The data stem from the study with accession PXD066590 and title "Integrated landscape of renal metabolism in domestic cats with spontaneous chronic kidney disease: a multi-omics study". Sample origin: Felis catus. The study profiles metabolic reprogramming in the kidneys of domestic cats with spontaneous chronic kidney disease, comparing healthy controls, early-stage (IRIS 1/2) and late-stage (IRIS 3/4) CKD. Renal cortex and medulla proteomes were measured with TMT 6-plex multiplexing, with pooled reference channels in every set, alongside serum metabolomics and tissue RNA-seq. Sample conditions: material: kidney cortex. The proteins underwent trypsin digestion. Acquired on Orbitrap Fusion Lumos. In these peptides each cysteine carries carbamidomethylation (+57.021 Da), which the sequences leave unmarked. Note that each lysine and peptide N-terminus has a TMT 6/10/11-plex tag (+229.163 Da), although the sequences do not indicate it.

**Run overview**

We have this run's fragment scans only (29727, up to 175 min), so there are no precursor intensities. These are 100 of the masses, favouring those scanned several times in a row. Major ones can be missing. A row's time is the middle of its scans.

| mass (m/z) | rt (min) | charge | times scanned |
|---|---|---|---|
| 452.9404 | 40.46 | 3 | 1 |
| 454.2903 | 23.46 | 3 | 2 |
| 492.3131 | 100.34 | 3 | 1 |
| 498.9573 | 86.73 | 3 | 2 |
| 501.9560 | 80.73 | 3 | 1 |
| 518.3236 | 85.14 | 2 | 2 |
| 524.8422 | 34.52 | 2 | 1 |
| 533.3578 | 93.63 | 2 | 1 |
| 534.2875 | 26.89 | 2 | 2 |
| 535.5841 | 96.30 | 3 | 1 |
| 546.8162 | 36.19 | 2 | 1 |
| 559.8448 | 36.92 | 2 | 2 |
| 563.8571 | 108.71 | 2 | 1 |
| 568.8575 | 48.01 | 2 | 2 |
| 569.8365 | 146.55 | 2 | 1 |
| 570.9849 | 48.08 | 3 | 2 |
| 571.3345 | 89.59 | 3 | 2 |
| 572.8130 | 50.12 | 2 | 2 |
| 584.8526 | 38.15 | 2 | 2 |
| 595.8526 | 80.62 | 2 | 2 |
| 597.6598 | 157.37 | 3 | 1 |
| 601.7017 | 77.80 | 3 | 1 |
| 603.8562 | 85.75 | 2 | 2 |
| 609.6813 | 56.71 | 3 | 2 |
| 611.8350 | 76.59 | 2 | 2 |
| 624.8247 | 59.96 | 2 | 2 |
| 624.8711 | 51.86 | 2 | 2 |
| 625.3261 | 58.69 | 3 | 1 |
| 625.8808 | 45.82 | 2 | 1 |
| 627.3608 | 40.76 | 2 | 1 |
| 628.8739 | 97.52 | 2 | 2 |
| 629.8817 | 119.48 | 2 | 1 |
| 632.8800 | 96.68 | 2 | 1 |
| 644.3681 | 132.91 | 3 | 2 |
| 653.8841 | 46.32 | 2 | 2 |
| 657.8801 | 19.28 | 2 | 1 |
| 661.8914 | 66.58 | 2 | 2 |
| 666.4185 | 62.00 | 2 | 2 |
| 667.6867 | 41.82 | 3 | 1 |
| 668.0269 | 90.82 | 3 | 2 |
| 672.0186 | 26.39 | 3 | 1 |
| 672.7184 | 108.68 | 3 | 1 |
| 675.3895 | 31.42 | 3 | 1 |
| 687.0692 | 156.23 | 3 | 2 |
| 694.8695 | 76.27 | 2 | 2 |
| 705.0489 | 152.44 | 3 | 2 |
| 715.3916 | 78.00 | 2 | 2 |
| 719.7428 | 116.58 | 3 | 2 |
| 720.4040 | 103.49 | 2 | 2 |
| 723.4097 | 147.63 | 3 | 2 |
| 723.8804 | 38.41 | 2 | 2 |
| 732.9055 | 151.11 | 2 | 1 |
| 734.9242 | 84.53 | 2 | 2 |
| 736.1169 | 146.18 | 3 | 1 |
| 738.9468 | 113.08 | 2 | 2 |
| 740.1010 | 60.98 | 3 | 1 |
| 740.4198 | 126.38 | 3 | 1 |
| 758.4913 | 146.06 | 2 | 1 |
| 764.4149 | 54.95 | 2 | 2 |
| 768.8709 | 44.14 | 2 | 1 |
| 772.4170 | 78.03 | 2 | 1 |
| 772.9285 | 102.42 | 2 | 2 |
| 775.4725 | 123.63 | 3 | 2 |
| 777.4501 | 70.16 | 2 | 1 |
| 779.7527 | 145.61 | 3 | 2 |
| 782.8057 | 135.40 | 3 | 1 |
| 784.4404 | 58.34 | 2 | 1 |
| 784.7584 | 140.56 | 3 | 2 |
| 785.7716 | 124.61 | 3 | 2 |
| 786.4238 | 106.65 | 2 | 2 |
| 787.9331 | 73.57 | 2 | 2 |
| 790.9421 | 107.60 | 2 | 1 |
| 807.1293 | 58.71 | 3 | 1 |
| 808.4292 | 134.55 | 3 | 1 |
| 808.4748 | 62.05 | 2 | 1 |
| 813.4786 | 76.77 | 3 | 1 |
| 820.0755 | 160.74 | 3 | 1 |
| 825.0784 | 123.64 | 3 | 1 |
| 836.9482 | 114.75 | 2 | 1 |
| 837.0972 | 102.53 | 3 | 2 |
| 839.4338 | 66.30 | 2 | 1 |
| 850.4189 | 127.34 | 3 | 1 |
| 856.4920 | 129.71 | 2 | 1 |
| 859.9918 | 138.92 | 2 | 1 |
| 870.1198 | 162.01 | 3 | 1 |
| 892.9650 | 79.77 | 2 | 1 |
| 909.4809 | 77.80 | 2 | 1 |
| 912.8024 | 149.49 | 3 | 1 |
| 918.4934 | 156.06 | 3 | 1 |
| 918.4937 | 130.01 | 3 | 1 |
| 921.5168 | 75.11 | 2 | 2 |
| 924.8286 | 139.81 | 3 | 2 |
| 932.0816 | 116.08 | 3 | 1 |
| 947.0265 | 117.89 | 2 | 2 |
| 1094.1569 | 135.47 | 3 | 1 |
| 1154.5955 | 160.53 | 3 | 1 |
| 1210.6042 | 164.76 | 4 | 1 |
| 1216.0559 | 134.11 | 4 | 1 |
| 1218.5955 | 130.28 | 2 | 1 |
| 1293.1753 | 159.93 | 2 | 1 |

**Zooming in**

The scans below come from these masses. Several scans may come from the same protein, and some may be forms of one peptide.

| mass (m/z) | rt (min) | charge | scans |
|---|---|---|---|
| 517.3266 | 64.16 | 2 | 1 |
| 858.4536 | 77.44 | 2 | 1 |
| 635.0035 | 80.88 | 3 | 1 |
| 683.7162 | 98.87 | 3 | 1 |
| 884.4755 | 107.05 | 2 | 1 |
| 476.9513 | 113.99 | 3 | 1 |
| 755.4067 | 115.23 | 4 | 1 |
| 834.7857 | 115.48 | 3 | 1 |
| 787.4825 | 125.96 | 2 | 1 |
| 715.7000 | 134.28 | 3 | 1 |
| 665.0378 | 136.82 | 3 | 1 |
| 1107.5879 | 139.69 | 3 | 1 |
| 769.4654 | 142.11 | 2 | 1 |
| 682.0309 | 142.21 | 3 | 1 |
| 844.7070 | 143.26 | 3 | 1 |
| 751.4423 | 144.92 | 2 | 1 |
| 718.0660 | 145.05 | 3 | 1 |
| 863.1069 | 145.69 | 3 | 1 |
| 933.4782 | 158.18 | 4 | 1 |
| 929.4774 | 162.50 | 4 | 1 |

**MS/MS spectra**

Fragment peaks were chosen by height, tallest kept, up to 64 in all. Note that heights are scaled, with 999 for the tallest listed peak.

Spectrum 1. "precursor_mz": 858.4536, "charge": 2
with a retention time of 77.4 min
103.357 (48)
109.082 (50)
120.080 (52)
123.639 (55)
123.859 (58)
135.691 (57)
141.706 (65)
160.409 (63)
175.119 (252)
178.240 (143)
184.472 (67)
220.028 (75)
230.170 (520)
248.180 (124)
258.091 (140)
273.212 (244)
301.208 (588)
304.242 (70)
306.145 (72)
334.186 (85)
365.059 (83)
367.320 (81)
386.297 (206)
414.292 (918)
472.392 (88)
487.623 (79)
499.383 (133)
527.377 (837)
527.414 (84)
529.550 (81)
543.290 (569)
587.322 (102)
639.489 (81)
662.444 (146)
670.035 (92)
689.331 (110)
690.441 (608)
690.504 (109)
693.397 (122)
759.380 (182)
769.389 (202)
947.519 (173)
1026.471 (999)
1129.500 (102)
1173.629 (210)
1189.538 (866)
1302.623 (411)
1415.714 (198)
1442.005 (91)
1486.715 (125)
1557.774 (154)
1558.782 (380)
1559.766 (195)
Sequences that fit:
1. AIIYPCPEPAAER (prob. 99%)
Source protein: V-type proton ATPase subunit a (ATP6V0A4, A0ABI7WKZ2)
Fragment matches:
y1	175.12
y5	543.29
y7	769.39
y9	1026.47
y10	1189.54
y11	1302.62
y12	1415.71
b1	301.21
b2	414.29
b3	527.38
b4	690.44
b6	947.52
b8	1173.63
a1	273.21
a2	386.30
a3	499.38
a4	662.44
internal PC	258.09
intact tag	230.17

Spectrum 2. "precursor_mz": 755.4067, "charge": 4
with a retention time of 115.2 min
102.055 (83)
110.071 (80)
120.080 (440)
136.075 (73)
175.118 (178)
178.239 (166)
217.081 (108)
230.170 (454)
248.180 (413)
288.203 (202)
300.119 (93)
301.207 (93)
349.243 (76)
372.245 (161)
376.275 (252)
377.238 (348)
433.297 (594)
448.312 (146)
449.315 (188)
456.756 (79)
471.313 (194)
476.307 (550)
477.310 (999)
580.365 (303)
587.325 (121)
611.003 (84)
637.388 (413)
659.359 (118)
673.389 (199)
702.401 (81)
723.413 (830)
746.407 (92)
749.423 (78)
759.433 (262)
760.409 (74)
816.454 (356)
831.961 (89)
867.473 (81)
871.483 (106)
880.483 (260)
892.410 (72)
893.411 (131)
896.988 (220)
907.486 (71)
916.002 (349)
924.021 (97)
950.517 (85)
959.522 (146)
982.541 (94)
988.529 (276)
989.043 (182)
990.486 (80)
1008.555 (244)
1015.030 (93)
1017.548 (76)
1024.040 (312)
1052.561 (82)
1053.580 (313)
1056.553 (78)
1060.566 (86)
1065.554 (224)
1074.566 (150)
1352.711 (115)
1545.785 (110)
Sequences that fit:
1. ATQETIDKTANQASETFSGFGK (prob. 99%)
Source protein: Adipogenesis regulatory factor (ADIRF, A0ABI7WPW1)
Fragment matches:
y1	376.28
y2	433.30
y3	580.37
y4	637.39
y6	871.48
b1	301.21
b4	659.36
b5	760.41
b8++	673.39
b10++	759.43
b11++	816.45
b12++	880.48
b13++	916.00
b14++	959.52
b15++	1024.04
b16++	1074.57
b13-NH3++	907.49
b14-H2O++	950.52
b15-H2O++	1015.03
b16-H2O++	1065.55
Imm-E	102.06
Imm-F	120.08
intact tag	230.17

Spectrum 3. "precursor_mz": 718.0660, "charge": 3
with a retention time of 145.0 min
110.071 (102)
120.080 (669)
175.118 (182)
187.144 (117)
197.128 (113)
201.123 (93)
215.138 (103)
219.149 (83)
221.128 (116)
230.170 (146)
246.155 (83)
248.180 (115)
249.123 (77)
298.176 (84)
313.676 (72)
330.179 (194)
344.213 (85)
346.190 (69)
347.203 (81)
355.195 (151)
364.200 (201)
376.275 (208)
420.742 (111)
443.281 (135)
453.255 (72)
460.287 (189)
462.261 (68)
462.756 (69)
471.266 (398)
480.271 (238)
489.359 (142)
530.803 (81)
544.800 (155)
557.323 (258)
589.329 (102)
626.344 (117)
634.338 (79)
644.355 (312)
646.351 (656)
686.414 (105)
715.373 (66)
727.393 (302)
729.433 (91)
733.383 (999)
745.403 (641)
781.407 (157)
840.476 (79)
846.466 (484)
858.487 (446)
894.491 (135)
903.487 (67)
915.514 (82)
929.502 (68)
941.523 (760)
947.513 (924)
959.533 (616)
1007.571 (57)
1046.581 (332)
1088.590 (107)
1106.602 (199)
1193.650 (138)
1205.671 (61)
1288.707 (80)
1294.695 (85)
Sequences that fit:
1. NVNSTLTFVTLSGELTAR (prob. 99%)
Source protein: Phenazine biosynthesis like protein domain containing (PBLD, A0ABI7ZBV2)
Fragment matches:
y1	175.12
y2	246.16
y3	347.20
y4	460.29
y5	589.33
y6	646.35
y7	733.38
y8	846.47
y9	947.51
y10	1046.58
y11	1193.65
y12	1294.70
b1	344.21
b2	443.28
b3	557.32
b4	644.36
b5	745.40
b6	858.49
b7	959.53
b8	1106.60
b9	1205.67
y3-NH3	330.18
y7-H2O	715.37
y9-H2O	929.50
b4-H2O	626.34
b5-H2O	727.39
b6-H2O	840.48
b7-H2O	941.52
b8-H2O	1088.59
b10-H2O	1288.71
internal TL-CO	187.14
internal TL-H2O	197.13
internal VT	201.12
internal TL	215.14
internal TF-CO	221.13
internal TF	249.12
Imm-F	120.08
intact tag	230.17

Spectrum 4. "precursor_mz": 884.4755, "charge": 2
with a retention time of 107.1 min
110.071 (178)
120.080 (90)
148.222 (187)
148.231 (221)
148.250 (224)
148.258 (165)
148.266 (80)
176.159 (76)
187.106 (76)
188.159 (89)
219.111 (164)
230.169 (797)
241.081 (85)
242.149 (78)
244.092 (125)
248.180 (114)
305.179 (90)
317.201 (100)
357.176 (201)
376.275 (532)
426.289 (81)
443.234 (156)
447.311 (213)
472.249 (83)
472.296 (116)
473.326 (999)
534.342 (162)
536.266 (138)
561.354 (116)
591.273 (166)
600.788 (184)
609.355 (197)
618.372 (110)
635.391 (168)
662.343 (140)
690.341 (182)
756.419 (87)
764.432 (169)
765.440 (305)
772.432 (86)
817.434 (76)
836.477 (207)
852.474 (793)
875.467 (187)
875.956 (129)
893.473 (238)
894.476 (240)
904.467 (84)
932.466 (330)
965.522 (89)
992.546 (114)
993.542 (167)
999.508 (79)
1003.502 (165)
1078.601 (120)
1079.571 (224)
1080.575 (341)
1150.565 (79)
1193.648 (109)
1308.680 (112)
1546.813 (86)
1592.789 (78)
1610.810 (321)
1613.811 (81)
Sequences that fit:
1. SNCVLEAFGNAK (prob. 99%)
Source protein: Unconventional myosin-Id (MYO1E, A0ABI7Y7B4)
Fragment matches:
y1	376.28
y2	447.31
y3	561.35
y4	618.37
y5	765.44
y6	836.48
y7	965.52
y8	1078.60
b1	317.20
b3	591.27
b4	690.34
b6	932.47
b7	1003.50
b8	1150.57
a4	662.34
a6	904.47
precursor-H2O++	875.47
precursor-NH3++	875.96
Imm-F	120.08
intact tag	230.17

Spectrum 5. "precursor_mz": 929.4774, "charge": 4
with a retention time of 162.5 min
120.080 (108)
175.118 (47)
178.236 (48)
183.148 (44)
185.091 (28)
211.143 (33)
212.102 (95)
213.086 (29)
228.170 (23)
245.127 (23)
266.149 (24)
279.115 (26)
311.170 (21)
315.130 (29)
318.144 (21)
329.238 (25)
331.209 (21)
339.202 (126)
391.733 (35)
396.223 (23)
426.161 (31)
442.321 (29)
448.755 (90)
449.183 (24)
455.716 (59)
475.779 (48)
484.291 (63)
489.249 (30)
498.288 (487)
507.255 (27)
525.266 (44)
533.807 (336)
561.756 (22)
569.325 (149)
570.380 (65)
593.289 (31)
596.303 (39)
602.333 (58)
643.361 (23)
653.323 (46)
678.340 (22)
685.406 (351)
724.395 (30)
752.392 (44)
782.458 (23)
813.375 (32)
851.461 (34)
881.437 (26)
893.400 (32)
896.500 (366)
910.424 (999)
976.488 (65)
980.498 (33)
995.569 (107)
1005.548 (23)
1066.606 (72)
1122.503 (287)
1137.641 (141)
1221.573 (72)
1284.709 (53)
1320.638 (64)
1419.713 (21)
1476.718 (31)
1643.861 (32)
Sequences that fit:
1. VLQDPNVAAFMVEPIQGEAGVVVPDPGYMMGVR (prob. 99%)
Source protein: Ornithine aminotransferase (OAT, A0ABI7WPF8)
Fragment matches:
y1	175.12
y3	331.21
y5	593.29
y7	813.38
y8	910.42
y8++	455.72
y10	1122.50
y10++	561.76
y11	1221.57
y12	1320.64
y13	1419.71
y14	1476.72
b1	329.24
b2	442.32
b3	570.38
b4	685.41
b5	782.46
b6	896.50
b7	995.57
b8	1066.61
b9	1137.64
b10	1284.71
b13	1643.86
y8-NH3	893.40
internal PI-CO	183.15
internal DP-CO	185.09
internal PI	211.14
internal PN	212.10
internal DP	213.09
internal FM	279.12
internal PNV	311.17
internal QGE	315.13
internal PGY	318.14
internal PIQ	339.20
internal PIQG	396.22
internal PGYM	449.18
internal PIQGE	525.27
internal PIQGEA	596.30
Imm-F	120.08

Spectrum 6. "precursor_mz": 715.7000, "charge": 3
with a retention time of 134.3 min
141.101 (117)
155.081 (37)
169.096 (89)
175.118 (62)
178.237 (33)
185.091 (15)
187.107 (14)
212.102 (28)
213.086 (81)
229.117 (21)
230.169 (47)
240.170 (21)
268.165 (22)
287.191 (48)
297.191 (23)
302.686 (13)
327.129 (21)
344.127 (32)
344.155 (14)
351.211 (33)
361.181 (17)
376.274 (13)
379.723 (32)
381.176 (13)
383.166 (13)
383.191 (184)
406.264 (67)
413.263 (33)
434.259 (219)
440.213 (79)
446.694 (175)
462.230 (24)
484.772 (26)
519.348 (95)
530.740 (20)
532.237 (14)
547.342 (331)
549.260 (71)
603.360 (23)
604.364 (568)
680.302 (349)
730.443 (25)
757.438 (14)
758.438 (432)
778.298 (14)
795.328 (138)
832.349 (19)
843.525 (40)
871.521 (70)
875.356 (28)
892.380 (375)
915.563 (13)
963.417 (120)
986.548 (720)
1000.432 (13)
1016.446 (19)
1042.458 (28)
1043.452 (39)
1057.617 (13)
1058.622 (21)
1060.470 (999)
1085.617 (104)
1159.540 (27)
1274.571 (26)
Sequences that fit:
1. GFIGPGIDVPAPDMSTGER (prob. 99%)
Source protein: Glutamate dehydrogenase 1, mitochondrial (GLUD1, A0ABI7WMV6)
Fragment matches:
y1	175.12
y3	361.18
y4	462.23
y5	549.26
y6	680.30
y7	795.33
y8	892.38
y8++	446.69
y9	963.42
y10	1060.47
y10++	530.74
y11	1159.54
y12	1274.57
b1	287.19
b2	434.26
b3	547.34
b4	604.36
b6	758.44
b7	871.52
b8	986.55
b9	1085.62
y3-NH3	344.16
y5-NH3	532.24
y7-NH3	778.30
y8-NH3	875.36
y10-H2O	1042.46
y10-NH3	1043.45
a2	406.26
a3	519.35
a6	730.44
a7	843.53
a9	1057.62
internal PA-CO	141.10
internal GP	155.08
internal PA	169.10
internal PD-CO	185.09
internal GPG	212.10
internal PD	213.09
internal ID	229.12
internal IGP	268.17
internal PDM	344.13
internal PAPD	381.18
internal PGID	383.19
intact tag	230.17

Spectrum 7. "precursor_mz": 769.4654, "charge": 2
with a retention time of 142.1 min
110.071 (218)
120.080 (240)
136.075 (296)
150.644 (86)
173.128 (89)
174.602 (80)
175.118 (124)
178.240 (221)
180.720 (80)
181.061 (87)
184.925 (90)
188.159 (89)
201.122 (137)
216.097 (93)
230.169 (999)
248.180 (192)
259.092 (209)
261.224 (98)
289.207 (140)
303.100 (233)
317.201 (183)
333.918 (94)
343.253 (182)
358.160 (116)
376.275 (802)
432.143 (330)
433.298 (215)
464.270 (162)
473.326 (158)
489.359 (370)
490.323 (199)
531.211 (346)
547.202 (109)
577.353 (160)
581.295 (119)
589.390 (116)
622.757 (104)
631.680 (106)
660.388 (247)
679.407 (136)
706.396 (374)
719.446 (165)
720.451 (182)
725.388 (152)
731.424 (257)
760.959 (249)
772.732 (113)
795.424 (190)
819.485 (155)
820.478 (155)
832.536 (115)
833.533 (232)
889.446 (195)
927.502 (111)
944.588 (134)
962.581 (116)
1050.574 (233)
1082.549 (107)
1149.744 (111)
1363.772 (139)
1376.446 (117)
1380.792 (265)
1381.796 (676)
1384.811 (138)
Sequences that fit:
1. SFLELTELK (prob. 99%)
Source protein: V-type proton ATPase subunit a (ATP6V0A4, A0ABI7WKZ2)
Fragment matches:
y1	376.28
y2	489.36
y4	719.45
y5	832.54
b1	317.20
b2	464.27
b3	577.35
b4	706.40
b5	819.49
a1	289.21
Imm-F	120.08
intact tag	230.17

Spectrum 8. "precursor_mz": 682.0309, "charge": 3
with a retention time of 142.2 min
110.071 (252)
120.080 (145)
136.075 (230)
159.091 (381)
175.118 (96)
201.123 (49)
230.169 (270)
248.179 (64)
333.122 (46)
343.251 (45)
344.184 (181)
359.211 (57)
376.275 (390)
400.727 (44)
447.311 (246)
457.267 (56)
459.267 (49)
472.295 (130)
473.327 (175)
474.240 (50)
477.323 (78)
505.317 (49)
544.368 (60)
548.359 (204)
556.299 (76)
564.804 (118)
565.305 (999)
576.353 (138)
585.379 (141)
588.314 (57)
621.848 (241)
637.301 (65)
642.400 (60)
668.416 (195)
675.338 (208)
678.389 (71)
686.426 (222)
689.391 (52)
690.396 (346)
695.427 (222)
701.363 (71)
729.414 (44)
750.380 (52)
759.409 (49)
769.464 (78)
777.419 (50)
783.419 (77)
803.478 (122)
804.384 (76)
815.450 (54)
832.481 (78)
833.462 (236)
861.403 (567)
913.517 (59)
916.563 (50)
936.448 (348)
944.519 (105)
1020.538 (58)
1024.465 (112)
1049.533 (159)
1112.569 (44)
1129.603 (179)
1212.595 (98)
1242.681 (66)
Sequences that fit:
1. DEYLADLYHFATK (prob. 99%)
Source protein: SH3 domain binding protein 1 (SH3BP1, A0ABI8A0Z6)
Fragment matches:
y1	376.28
y2	477.32
y3	548.36
y4	695.43
y5	832.48
b2	474.24
b3	637.30
b4	750.38
b6	936.45
b7	1049.53
b8	1212.60
b9++	675.34
y11-NH3++	777.42
Imm-H	110.07
Imm-F	120.08
Imm-Y	136.08
intact tag	230.17

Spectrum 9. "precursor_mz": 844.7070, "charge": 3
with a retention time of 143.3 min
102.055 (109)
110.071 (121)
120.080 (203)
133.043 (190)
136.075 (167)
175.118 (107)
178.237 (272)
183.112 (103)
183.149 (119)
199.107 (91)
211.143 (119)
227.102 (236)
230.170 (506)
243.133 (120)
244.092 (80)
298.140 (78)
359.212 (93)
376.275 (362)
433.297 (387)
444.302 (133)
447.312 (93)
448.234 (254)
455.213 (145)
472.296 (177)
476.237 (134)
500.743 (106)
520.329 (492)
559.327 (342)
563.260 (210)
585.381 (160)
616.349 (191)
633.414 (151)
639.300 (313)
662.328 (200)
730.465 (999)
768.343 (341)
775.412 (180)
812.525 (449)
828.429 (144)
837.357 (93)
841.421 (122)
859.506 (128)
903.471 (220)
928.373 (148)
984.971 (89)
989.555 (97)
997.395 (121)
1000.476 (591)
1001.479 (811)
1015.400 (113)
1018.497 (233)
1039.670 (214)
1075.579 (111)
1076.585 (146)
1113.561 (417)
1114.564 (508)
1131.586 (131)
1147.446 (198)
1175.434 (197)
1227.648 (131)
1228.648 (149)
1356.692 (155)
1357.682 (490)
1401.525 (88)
Sequences that fit:
1. DMYECSCPELDQLVDICR (prob. 99%)
Source protein: Galactokinase 2 (GALK2, A0ABI7YAA8)
Fragment matches:
y1	175.12
y3	448.23
y4	563.26
y5	662.33
y6	775.41
y7	903.47
y8	1018.50
y9	1131.59
y11	1357.68
b2	476.24
b3	639.30
b4	768.34
b5	928.37
b6	1015.40
b7	1175.43
b9	1401.53
y8-NH3	1001.48
y8-H2O++	500.74
y9-H2O	1113.56
y9-NH3	1114.56
b6-H2O	997.40
a7	1147.45
internal PE-CO	199.11
internal PE	227.10
internal EL	243.13
internal DQ	244.09
internal PELD	455.21
Imm-E	102.06
Imm-C(cam)	133.04
Imm-Y	136.08
intact tag	230.17

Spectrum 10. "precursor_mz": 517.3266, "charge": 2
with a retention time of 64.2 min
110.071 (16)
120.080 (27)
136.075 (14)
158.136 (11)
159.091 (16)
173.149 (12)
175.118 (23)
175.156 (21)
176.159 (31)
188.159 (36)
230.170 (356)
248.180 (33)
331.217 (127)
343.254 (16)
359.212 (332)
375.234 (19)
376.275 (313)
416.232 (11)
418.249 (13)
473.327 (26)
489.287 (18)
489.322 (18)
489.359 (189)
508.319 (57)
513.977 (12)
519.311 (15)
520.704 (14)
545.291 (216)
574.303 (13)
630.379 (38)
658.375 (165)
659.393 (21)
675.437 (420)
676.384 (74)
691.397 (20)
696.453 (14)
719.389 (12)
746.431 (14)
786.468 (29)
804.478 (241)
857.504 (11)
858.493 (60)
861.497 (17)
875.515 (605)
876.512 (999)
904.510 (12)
Sequences that fit: no peptide assigned

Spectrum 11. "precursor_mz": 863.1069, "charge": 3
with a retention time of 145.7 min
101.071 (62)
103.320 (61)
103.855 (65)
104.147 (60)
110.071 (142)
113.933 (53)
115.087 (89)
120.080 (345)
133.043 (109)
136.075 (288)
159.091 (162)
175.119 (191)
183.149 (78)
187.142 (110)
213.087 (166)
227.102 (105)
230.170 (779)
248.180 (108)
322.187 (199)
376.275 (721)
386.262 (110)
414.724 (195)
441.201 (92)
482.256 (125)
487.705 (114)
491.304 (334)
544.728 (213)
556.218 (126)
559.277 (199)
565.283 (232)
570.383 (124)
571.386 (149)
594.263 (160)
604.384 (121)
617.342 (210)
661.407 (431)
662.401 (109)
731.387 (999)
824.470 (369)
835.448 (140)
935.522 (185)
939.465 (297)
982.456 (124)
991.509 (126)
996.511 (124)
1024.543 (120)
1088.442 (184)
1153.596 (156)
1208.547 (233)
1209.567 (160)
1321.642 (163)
Sequences that fit:
1. SGSGVNPYCGLIEEAYGLDK (prob. 99%)
Source protein: Importin subunit alpha (KPNA6, A0ABI8AL38)
Fragment matches:
y1	376.28
y2	491.30
y3	604.38
y4	661.41
y5	824.47
y7	1024.54
y8	1153.60
b5	617.34
b6	731.39
b8	991.51
b10	1208.55
b11	1321.64
Imm-C(cam)	133.04
Imm-Y	136.08
intact tag	230.17

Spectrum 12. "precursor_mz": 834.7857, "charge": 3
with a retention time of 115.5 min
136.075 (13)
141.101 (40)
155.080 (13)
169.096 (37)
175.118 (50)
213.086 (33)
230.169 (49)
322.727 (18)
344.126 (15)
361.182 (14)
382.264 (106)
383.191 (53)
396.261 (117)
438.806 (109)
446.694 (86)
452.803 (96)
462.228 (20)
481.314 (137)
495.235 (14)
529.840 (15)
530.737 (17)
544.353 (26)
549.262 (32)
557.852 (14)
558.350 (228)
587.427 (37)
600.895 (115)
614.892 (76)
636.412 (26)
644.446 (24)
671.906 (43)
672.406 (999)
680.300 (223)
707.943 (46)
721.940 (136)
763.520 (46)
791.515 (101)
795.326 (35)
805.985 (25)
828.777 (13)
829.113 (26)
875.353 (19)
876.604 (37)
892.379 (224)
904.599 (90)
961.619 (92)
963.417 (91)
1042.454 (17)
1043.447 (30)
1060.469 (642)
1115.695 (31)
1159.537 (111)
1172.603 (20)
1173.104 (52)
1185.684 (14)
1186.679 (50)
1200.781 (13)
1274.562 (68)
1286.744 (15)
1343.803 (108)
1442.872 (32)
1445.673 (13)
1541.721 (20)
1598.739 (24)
Compared with scan 6, the neutral mass is about 357.26 Da heavier. The peaks in common include scan 6's y7, y8, y8++, y9, y10, y10++, y11 and y12. Moved by the same mass: scan 6's b1 to 644.45 (b2 here), b2 to 791.52 (b3 here), b3 to 904.60 (b4 here), b4 to 961.62 (b5 here), b6 to 1115.70 (b7 here).
Sequences that fit:
1. KGFIGPGIDVPAPDMSTGER (prob. 99%)
Source protein: Glutamate dehydrogenase 1, mitochondrial (GLUD1, A0ABI7WMV6)
Fragment matches:
y1	175.12
y3	361.18
y4	462.23
y5	549.26
y6	680.30
y7	795.33
y8	892.38
y8++	446.69
y9	963.42
y10	1060.47
y10++	530.74
y11	1159.54
y12	1274.56
y15	1541.72
y16	1598.74
b1	587.43
b2	644.45
b2++	322.73
b3	791.52
b3++	396.26
b4	904.60
b4++	452.80
b5	961.62
b5++	481.31
b6++	529.84
b7	1115.70
b7++	558.35
b8++	614.89
b9	1343.80
b9++	672.41
b10	1442.87
b10++	721.94
b12++	805.99
y8-NH3	875.35
y10-H2O	1042.45
y10-NH3	1043.45
a3	763.52
a4	876.60
precursor-H2O+++	828.78
precursor-NH3+++	829.11
internal PA-CO	141.10
internal GP	155.08
internal PA	169.10
internal PD	213.09
internal PDM	344.13
internal PGID	383.19
intact tag	230.17

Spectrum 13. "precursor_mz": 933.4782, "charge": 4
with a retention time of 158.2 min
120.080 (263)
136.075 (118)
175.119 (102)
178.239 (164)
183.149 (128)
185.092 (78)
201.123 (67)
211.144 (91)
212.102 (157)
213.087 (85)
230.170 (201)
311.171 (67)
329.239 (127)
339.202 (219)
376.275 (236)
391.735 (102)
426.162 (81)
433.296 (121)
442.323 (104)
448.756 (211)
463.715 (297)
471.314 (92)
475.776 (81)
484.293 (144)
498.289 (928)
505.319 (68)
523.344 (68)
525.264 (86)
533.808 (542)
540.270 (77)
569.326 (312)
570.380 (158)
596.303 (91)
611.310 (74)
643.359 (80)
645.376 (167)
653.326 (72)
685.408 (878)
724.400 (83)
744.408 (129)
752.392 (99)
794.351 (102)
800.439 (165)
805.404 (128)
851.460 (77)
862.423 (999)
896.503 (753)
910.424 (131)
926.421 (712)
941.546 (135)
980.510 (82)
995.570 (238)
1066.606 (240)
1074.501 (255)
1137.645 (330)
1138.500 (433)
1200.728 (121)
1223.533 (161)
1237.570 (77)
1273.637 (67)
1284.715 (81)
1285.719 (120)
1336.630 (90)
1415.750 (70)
Sequences that fit:
1. VLQDPNVAAFMVEPIQGEAGVVVPDPGYMM(ox)GVR (prob. 45%)
2. VLQDPNVAAFMVEPIQGEAGVVVPDPGYM(ox)MGVR (prob. 45%)
Positional isomers that this scan does not fully resolve.
Source protein: Ornithine aminotransferase (OAT, A0ABI7WPF8)
Fragment matches under the best match:
y1	175.12
y8	926.42
y8++	463.72
y10	1138.50
y11	1237.57
y12	1336.63
b1	329.24
b2	442.32
b3	570.38
b4	685.41
b6	896.50
b7	995.57
b8	1066.61
b9	1137.65
b10	1284.72
b11	1415.75
y8-CH4SO	862.42
y10-CH4SO	1074.50
internal PNV	311.17
internal PIQ	339.20
internal PIQGE	525.26
internal PIQGEA	596.30
Imm-F	120.08
Imm-Y	136.08
intact tag	230.17
b10 13C	1285.72

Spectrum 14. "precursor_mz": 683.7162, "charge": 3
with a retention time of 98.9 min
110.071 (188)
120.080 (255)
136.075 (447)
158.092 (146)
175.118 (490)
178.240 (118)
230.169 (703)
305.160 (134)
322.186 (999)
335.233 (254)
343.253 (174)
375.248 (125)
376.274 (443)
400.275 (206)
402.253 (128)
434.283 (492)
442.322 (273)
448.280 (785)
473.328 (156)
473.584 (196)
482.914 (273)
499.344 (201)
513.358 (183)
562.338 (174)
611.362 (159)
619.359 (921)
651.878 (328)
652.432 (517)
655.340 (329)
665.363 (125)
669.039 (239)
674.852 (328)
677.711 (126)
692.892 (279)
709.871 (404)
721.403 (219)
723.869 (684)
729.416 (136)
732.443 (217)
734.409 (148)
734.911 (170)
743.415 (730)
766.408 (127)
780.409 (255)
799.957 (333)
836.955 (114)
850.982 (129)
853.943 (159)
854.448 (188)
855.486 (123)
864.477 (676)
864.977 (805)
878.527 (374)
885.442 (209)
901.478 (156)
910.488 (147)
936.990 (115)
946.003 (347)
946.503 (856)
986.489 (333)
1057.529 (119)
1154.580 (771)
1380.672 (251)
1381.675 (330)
Sequences that fit:
1. LVARPEPATGYTLEFR (prob. 99%)
Source protein: Fascin (FSCN1, A0ABI7WIB9)
Fragment matches:
y1	175.12
y2	322.19
y5	665.36
y7	885.44
y8	986.49
y9	1057.53
y10	1154.58
y12	1380.67
y15++	853.94
b1	343.25
b2	442.32
b3	513.36
b4++	335.23
b6++	448.28
b10++	611.36
b11++	692.89
b12++	743.42
b13++	799.96
b14++	864.48
y1-NH3	158.09
y2-NH3	305.16
b4-NH3	652.43
b5-NH3++	375.25
b6-NH3	878.53
b12-H2O++	734.41
precursor-H2O+++	677.71
Imm-F	120.08
Imm-Y	136.08
intact tag	230.17
b12-H2O++ 13C	734.91
y15++ 13C	854.45
b14++ 13C	864.98
y12 13C	1381.68

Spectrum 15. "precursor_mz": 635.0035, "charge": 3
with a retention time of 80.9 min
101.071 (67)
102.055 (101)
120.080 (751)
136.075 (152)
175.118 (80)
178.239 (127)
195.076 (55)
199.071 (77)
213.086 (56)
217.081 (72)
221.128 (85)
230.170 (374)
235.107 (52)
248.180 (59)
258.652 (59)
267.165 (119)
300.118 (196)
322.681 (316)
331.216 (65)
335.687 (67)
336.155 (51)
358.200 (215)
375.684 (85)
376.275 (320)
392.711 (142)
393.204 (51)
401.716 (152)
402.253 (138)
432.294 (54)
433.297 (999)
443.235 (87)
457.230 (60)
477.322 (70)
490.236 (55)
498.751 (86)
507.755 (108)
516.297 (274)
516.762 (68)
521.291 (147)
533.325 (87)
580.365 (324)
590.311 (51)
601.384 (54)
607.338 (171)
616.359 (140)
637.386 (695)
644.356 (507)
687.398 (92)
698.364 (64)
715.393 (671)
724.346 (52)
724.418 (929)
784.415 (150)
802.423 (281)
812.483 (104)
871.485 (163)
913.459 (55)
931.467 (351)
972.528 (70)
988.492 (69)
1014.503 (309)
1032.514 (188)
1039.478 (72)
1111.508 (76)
Relative to scan 2, this peptide measures about 1115.61 Da lighter. The peaks in common include scan 2's y1, y2, y3, y4 and y6.
Sequences that fit:
1. TANQASETFSGFGK (prob. 99%)
Source protein: Adipogenesis regulatory factor (ADIRF, A0ABI7WPW1)
Fragment matches:
y1	376.28
y2	433.30
y3	580.37
y4	637.39
y5	724.42
y6	871.49
y7	972.53
b1	331.22
b2	402.25
b3	516.30
b4	644.36
b5	715.39
b6	802.42
b7	931.47
b8	1032.51
b5-NH3	698.36
b6-H2O	784.42
b7-H2O	913.46
b8-H2O	1014.50
a4	616.36
a5	687.40
internal SE-H2O	199.07
internal SE	217.08
internal FS	235.11
internal TFS	336.16
Imm-Q	101.07
Imm-E	102.06
Imm-F	120.08
intact tag	230.17

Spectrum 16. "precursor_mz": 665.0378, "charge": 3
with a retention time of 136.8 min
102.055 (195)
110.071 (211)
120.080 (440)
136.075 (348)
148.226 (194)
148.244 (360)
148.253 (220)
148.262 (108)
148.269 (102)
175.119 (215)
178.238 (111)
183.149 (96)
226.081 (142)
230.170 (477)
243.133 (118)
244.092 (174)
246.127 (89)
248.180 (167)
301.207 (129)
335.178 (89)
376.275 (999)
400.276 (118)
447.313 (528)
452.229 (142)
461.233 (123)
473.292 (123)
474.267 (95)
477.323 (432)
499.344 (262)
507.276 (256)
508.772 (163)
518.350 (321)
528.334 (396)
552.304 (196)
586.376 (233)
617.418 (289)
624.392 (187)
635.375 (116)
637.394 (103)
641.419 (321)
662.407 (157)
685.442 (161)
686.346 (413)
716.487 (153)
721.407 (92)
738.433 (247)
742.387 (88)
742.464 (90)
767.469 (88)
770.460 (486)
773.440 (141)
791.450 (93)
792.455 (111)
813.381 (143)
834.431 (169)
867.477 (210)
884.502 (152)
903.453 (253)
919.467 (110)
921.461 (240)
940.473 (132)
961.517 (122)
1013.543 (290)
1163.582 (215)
Sequences that fit:
1. AVQLENELENFTK (prob. 99%)
Source protein: Dynamin-type G domain-containing protein (MFN1, A0ABI7Z6Y0)
Fragment matches:
y1	376.28
y2	477.32
y3	624.39
y4	738.43
y5	867.48
b1	301.21
b2	400.28
b3	528.33
b4	641.42
b5	770.46
b6	884.50
b7	1013.54
y4-NH3	721.41
a5	742.46
Imm-E	102.06
Imm-F	120.08
intact tag	230.17

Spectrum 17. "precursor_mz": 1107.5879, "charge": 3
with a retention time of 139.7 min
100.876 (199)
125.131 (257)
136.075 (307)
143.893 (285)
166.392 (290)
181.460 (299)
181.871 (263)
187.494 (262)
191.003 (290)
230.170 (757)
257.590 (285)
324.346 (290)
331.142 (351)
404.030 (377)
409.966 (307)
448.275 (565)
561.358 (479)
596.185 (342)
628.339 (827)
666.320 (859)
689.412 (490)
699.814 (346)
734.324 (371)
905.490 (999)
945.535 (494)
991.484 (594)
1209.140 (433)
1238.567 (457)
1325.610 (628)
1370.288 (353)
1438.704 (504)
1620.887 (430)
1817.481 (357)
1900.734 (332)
Sequences that fit:
1. FAIQTDPNSNDGLVTVAKPIDFETNR (prob. 60%)
Source protein: Cadherin-2 (CDH2, A0ABI7WKM7), if the peptide is right
Fragment matches:
y5	666.32
y8	991.48
b2	448.28
b3	561.36
b4	689.41
b6	905.49
intact tag	230.17

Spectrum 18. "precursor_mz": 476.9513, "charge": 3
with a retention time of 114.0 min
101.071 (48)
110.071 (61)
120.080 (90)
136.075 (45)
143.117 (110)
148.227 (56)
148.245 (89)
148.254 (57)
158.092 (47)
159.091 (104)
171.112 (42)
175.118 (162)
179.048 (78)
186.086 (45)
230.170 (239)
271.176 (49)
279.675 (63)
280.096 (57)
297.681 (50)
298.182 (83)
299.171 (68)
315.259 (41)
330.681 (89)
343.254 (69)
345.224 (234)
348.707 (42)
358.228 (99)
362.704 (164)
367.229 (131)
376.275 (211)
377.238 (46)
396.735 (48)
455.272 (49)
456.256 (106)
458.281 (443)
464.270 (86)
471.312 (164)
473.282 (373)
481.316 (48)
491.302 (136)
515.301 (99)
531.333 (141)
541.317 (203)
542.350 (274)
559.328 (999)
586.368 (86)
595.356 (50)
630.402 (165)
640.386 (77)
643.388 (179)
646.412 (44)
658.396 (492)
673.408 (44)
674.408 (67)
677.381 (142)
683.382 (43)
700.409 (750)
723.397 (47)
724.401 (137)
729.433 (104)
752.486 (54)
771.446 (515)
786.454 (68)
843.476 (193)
Sequences that fit:
1. LDTVAGGLQGLR (prob. 99%)
Source protein: Elastin microfibril interfacer 1 (EMILIN1, A0ABI7XES5)
Fragment matches:
y1	175.12
y3	345.22
y4	473.28
y5	586.37
y6	643.39
y7	700.41
y8	771.45
b1	343.25
b2	458.28
b3	559.33
b4	658.40
b5	729.43
b6	786.45
b7	843.48
y1-NH3	158.09
y2-NH3	271.18
y4-H2O	455.27
y4-NH3	456.26
y7-NH3	683.38
b3-H2O	541.32
b4-H2O	640.39
a1	315.26
a3	531.33
a4	630.40
internal VA-CO	143.12
internal VA	171.11
internal QG	186.09
internal GLQ	299.17
Imm-Q	101.07
intact tag	230.17

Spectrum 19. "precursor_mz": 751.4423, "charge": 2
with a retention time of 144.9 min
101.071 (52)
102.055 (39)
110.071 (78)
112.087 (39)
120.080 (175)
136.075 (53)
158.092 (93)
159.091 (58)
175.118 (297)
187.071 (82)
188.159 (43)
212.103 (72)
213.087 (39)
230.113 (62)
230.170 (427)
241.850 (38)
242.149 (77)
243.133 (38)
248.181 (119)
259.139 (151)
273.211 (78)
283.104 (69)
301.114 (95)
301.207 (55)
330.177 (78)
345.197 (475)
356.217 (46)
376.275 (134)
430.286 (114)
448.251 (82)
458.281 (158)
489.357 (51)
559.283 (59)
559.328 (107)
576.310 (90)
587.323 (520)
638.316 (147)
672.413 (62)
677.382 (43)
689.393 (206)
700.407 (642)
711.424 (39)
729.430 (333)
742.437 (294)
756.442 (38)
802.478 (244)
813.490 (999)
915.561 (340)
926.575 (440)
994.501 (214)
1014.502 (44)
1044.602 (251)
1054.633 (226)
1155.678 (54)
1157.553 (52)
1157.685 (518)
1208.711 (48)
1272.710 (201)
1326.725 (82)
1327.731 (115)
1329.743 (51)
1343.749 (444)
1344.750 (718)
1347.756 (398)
Sequences that fit:
1. DLELLIQTATR (prob. 99%)
Source protein: Nucleobindin-1 (NUCB1, A0ABI8A8E5)
Fragment matches:
y1	175.12
y4	448.25
y5	576.31
y6	689.39
y7	802.48
y8	915.56
y9	1044.60
y10	1157.69
b1	345.20
b2	458.28
b3	587.32
b4	700.41
b5	813.49
b6	926.58
b7	1054.63
b8	1155.68
y1-NH3	158.09
y2-NH3	259.14
y3-NH3	330.18
y5-NH3	559.28
b9-H2O	1208.71
a2	430.29
a3	559.33
a4	672.41
precursor-H2O++	742.44
internal QT-H2O	212.10
internal QT	230.11
internal IQ	242.15
internal LE	243.13
internal LEL	356.22
Imm-Q	101.07
Imm-E	102.06
Imm-R-NH3	112.09
intact tag	230.17

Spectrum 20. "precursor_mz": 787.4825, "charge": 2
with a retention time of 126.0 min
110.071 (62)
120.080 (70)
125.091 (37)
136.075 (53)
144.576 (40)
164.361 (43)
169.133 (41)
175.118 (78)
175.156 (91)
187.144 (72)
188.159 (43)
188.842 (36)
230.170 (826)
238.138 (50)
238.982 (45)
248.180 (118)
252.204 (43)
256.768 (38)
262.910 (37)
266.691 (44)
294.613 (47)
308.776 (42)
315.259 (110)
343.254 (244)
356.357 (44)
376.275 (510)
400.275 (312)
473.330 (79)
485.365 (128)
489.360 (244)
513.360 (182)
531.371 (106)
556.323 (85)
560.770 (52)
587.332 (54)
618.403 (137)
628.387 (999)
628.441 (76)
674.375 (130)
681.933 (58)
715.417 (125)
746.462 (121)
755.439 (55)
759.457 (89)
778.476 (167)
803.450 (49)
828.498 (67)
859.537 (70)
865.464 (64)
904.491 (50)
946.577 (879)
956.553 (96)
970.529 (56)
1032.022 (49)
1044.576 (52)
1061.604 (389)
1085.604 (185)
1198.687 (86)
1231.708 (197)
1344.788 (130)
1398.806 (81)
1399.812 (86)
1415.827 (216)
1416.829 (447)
Sequences that fit:
1. LGIN(deam)SLQELK (prob. 99%)
Source protein: Tumor protein D52 (TPD52, A0ABI7W8N9)
Fragment matches:
y1	376.28
y2	489.36
y3	618.40
y4	746.46
y5	859.54
y6	946.58
y7	1061.60
y9	1231.71
b1	343.25
b2	400.28
b3	513.36
b4	628.39
b5	715.42
b6	828.50
b7	956.55
b8	1085.60
b9	1198.69
y7-NH3	1044.58
a1	315.26
a3	485.37
precursor-H2O++	778.48
intact tag	230.17

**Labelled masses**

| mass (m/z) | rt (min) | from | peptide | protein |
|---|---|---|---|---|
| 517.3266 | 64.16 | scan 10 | unknown | - |
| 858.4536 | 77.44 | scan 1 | AIIYPCPEPAAER | ATP6V0A4 |
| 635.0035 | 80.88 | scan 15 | TANQASETFSGFGK | ADIRF |
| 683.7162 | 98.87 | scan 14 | LVARPEPATGYTLEFR | FSCN1 |
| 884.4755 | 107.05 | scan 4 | SNCVLEAFGNAK | MYO1E |
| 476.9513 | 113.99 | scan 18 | LDTVAGGLQGLR | EMILIN1 |
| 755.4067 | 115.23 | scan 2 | ATQETIDKTANQASETFSGFGK | ADIRF |
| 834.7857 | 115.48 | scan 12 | KGFIGPGIDVPAPDMSTGER | GLUD1 |
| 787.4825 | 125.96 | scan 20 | LGIN(deam)SLQELK | TPD52 |
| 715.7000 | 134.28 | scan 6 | GFIGPGIDVPAPDMSTGER | GLUD1 |
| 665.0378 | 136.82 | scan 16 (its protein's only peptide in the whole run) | AVQLENELENFTK | MFN1 (rests on one peptide) |
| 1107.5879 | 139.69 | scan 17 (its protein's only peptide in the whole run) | FAIQTDPNSNDGLVTVAKPIDFETNR (uncertain) | CDH2, if the peptide is right (rests on one peptide) |
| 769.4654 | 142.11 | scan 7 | SFLELTELK | ATP6V0A4 |
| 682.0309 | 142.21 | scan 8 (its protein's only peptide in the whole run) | DEYLADLYHFATK | SH3BP1 (rests on one peptide) |
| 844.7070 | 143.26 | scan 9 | DMYECSCPELDQLVDICR | GALK2 |
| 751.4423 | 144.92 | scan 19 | DLELLIQTATR | NUCB1 |
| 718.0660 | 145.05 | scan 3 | NVNSTLTFVTLSGELTAR | PBLD |
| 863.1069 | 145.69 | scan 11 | SGSGVNPYCGLIEEAYGLDK | KPNA6 |
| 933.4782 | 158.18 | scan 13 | VLQDPNVAAFMVEPIQGEAGVVVPDPGYMM(ox)GVR (site uncertain) | OAT |
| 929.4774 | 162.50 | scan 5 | VLQDPNVAAFMVEPIQGEAGVVVPDPGYMMGVR | OAT |

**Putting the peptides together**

- Scans 1 and 7: 2 peptides of V-type proton ATPase subunit a (ATP6V0A4, A0ABI7WKZ2). These scans cover residues 128-136 and 252-264 of its 848 residues.
- Scans 2 and 15: 2 peptides of Adipogenesis regulatory factor (ADIRF, A0ABI7WPW1). These scans cover residues 49-70 of its 76 residues.
- Scans 6 and 12: 2 peptides of Glutamate dehydrogenase 1, mitochondrial (GLUD1, A0ABI7WMV6). These scans cover residues 219-238 of its 565 residues.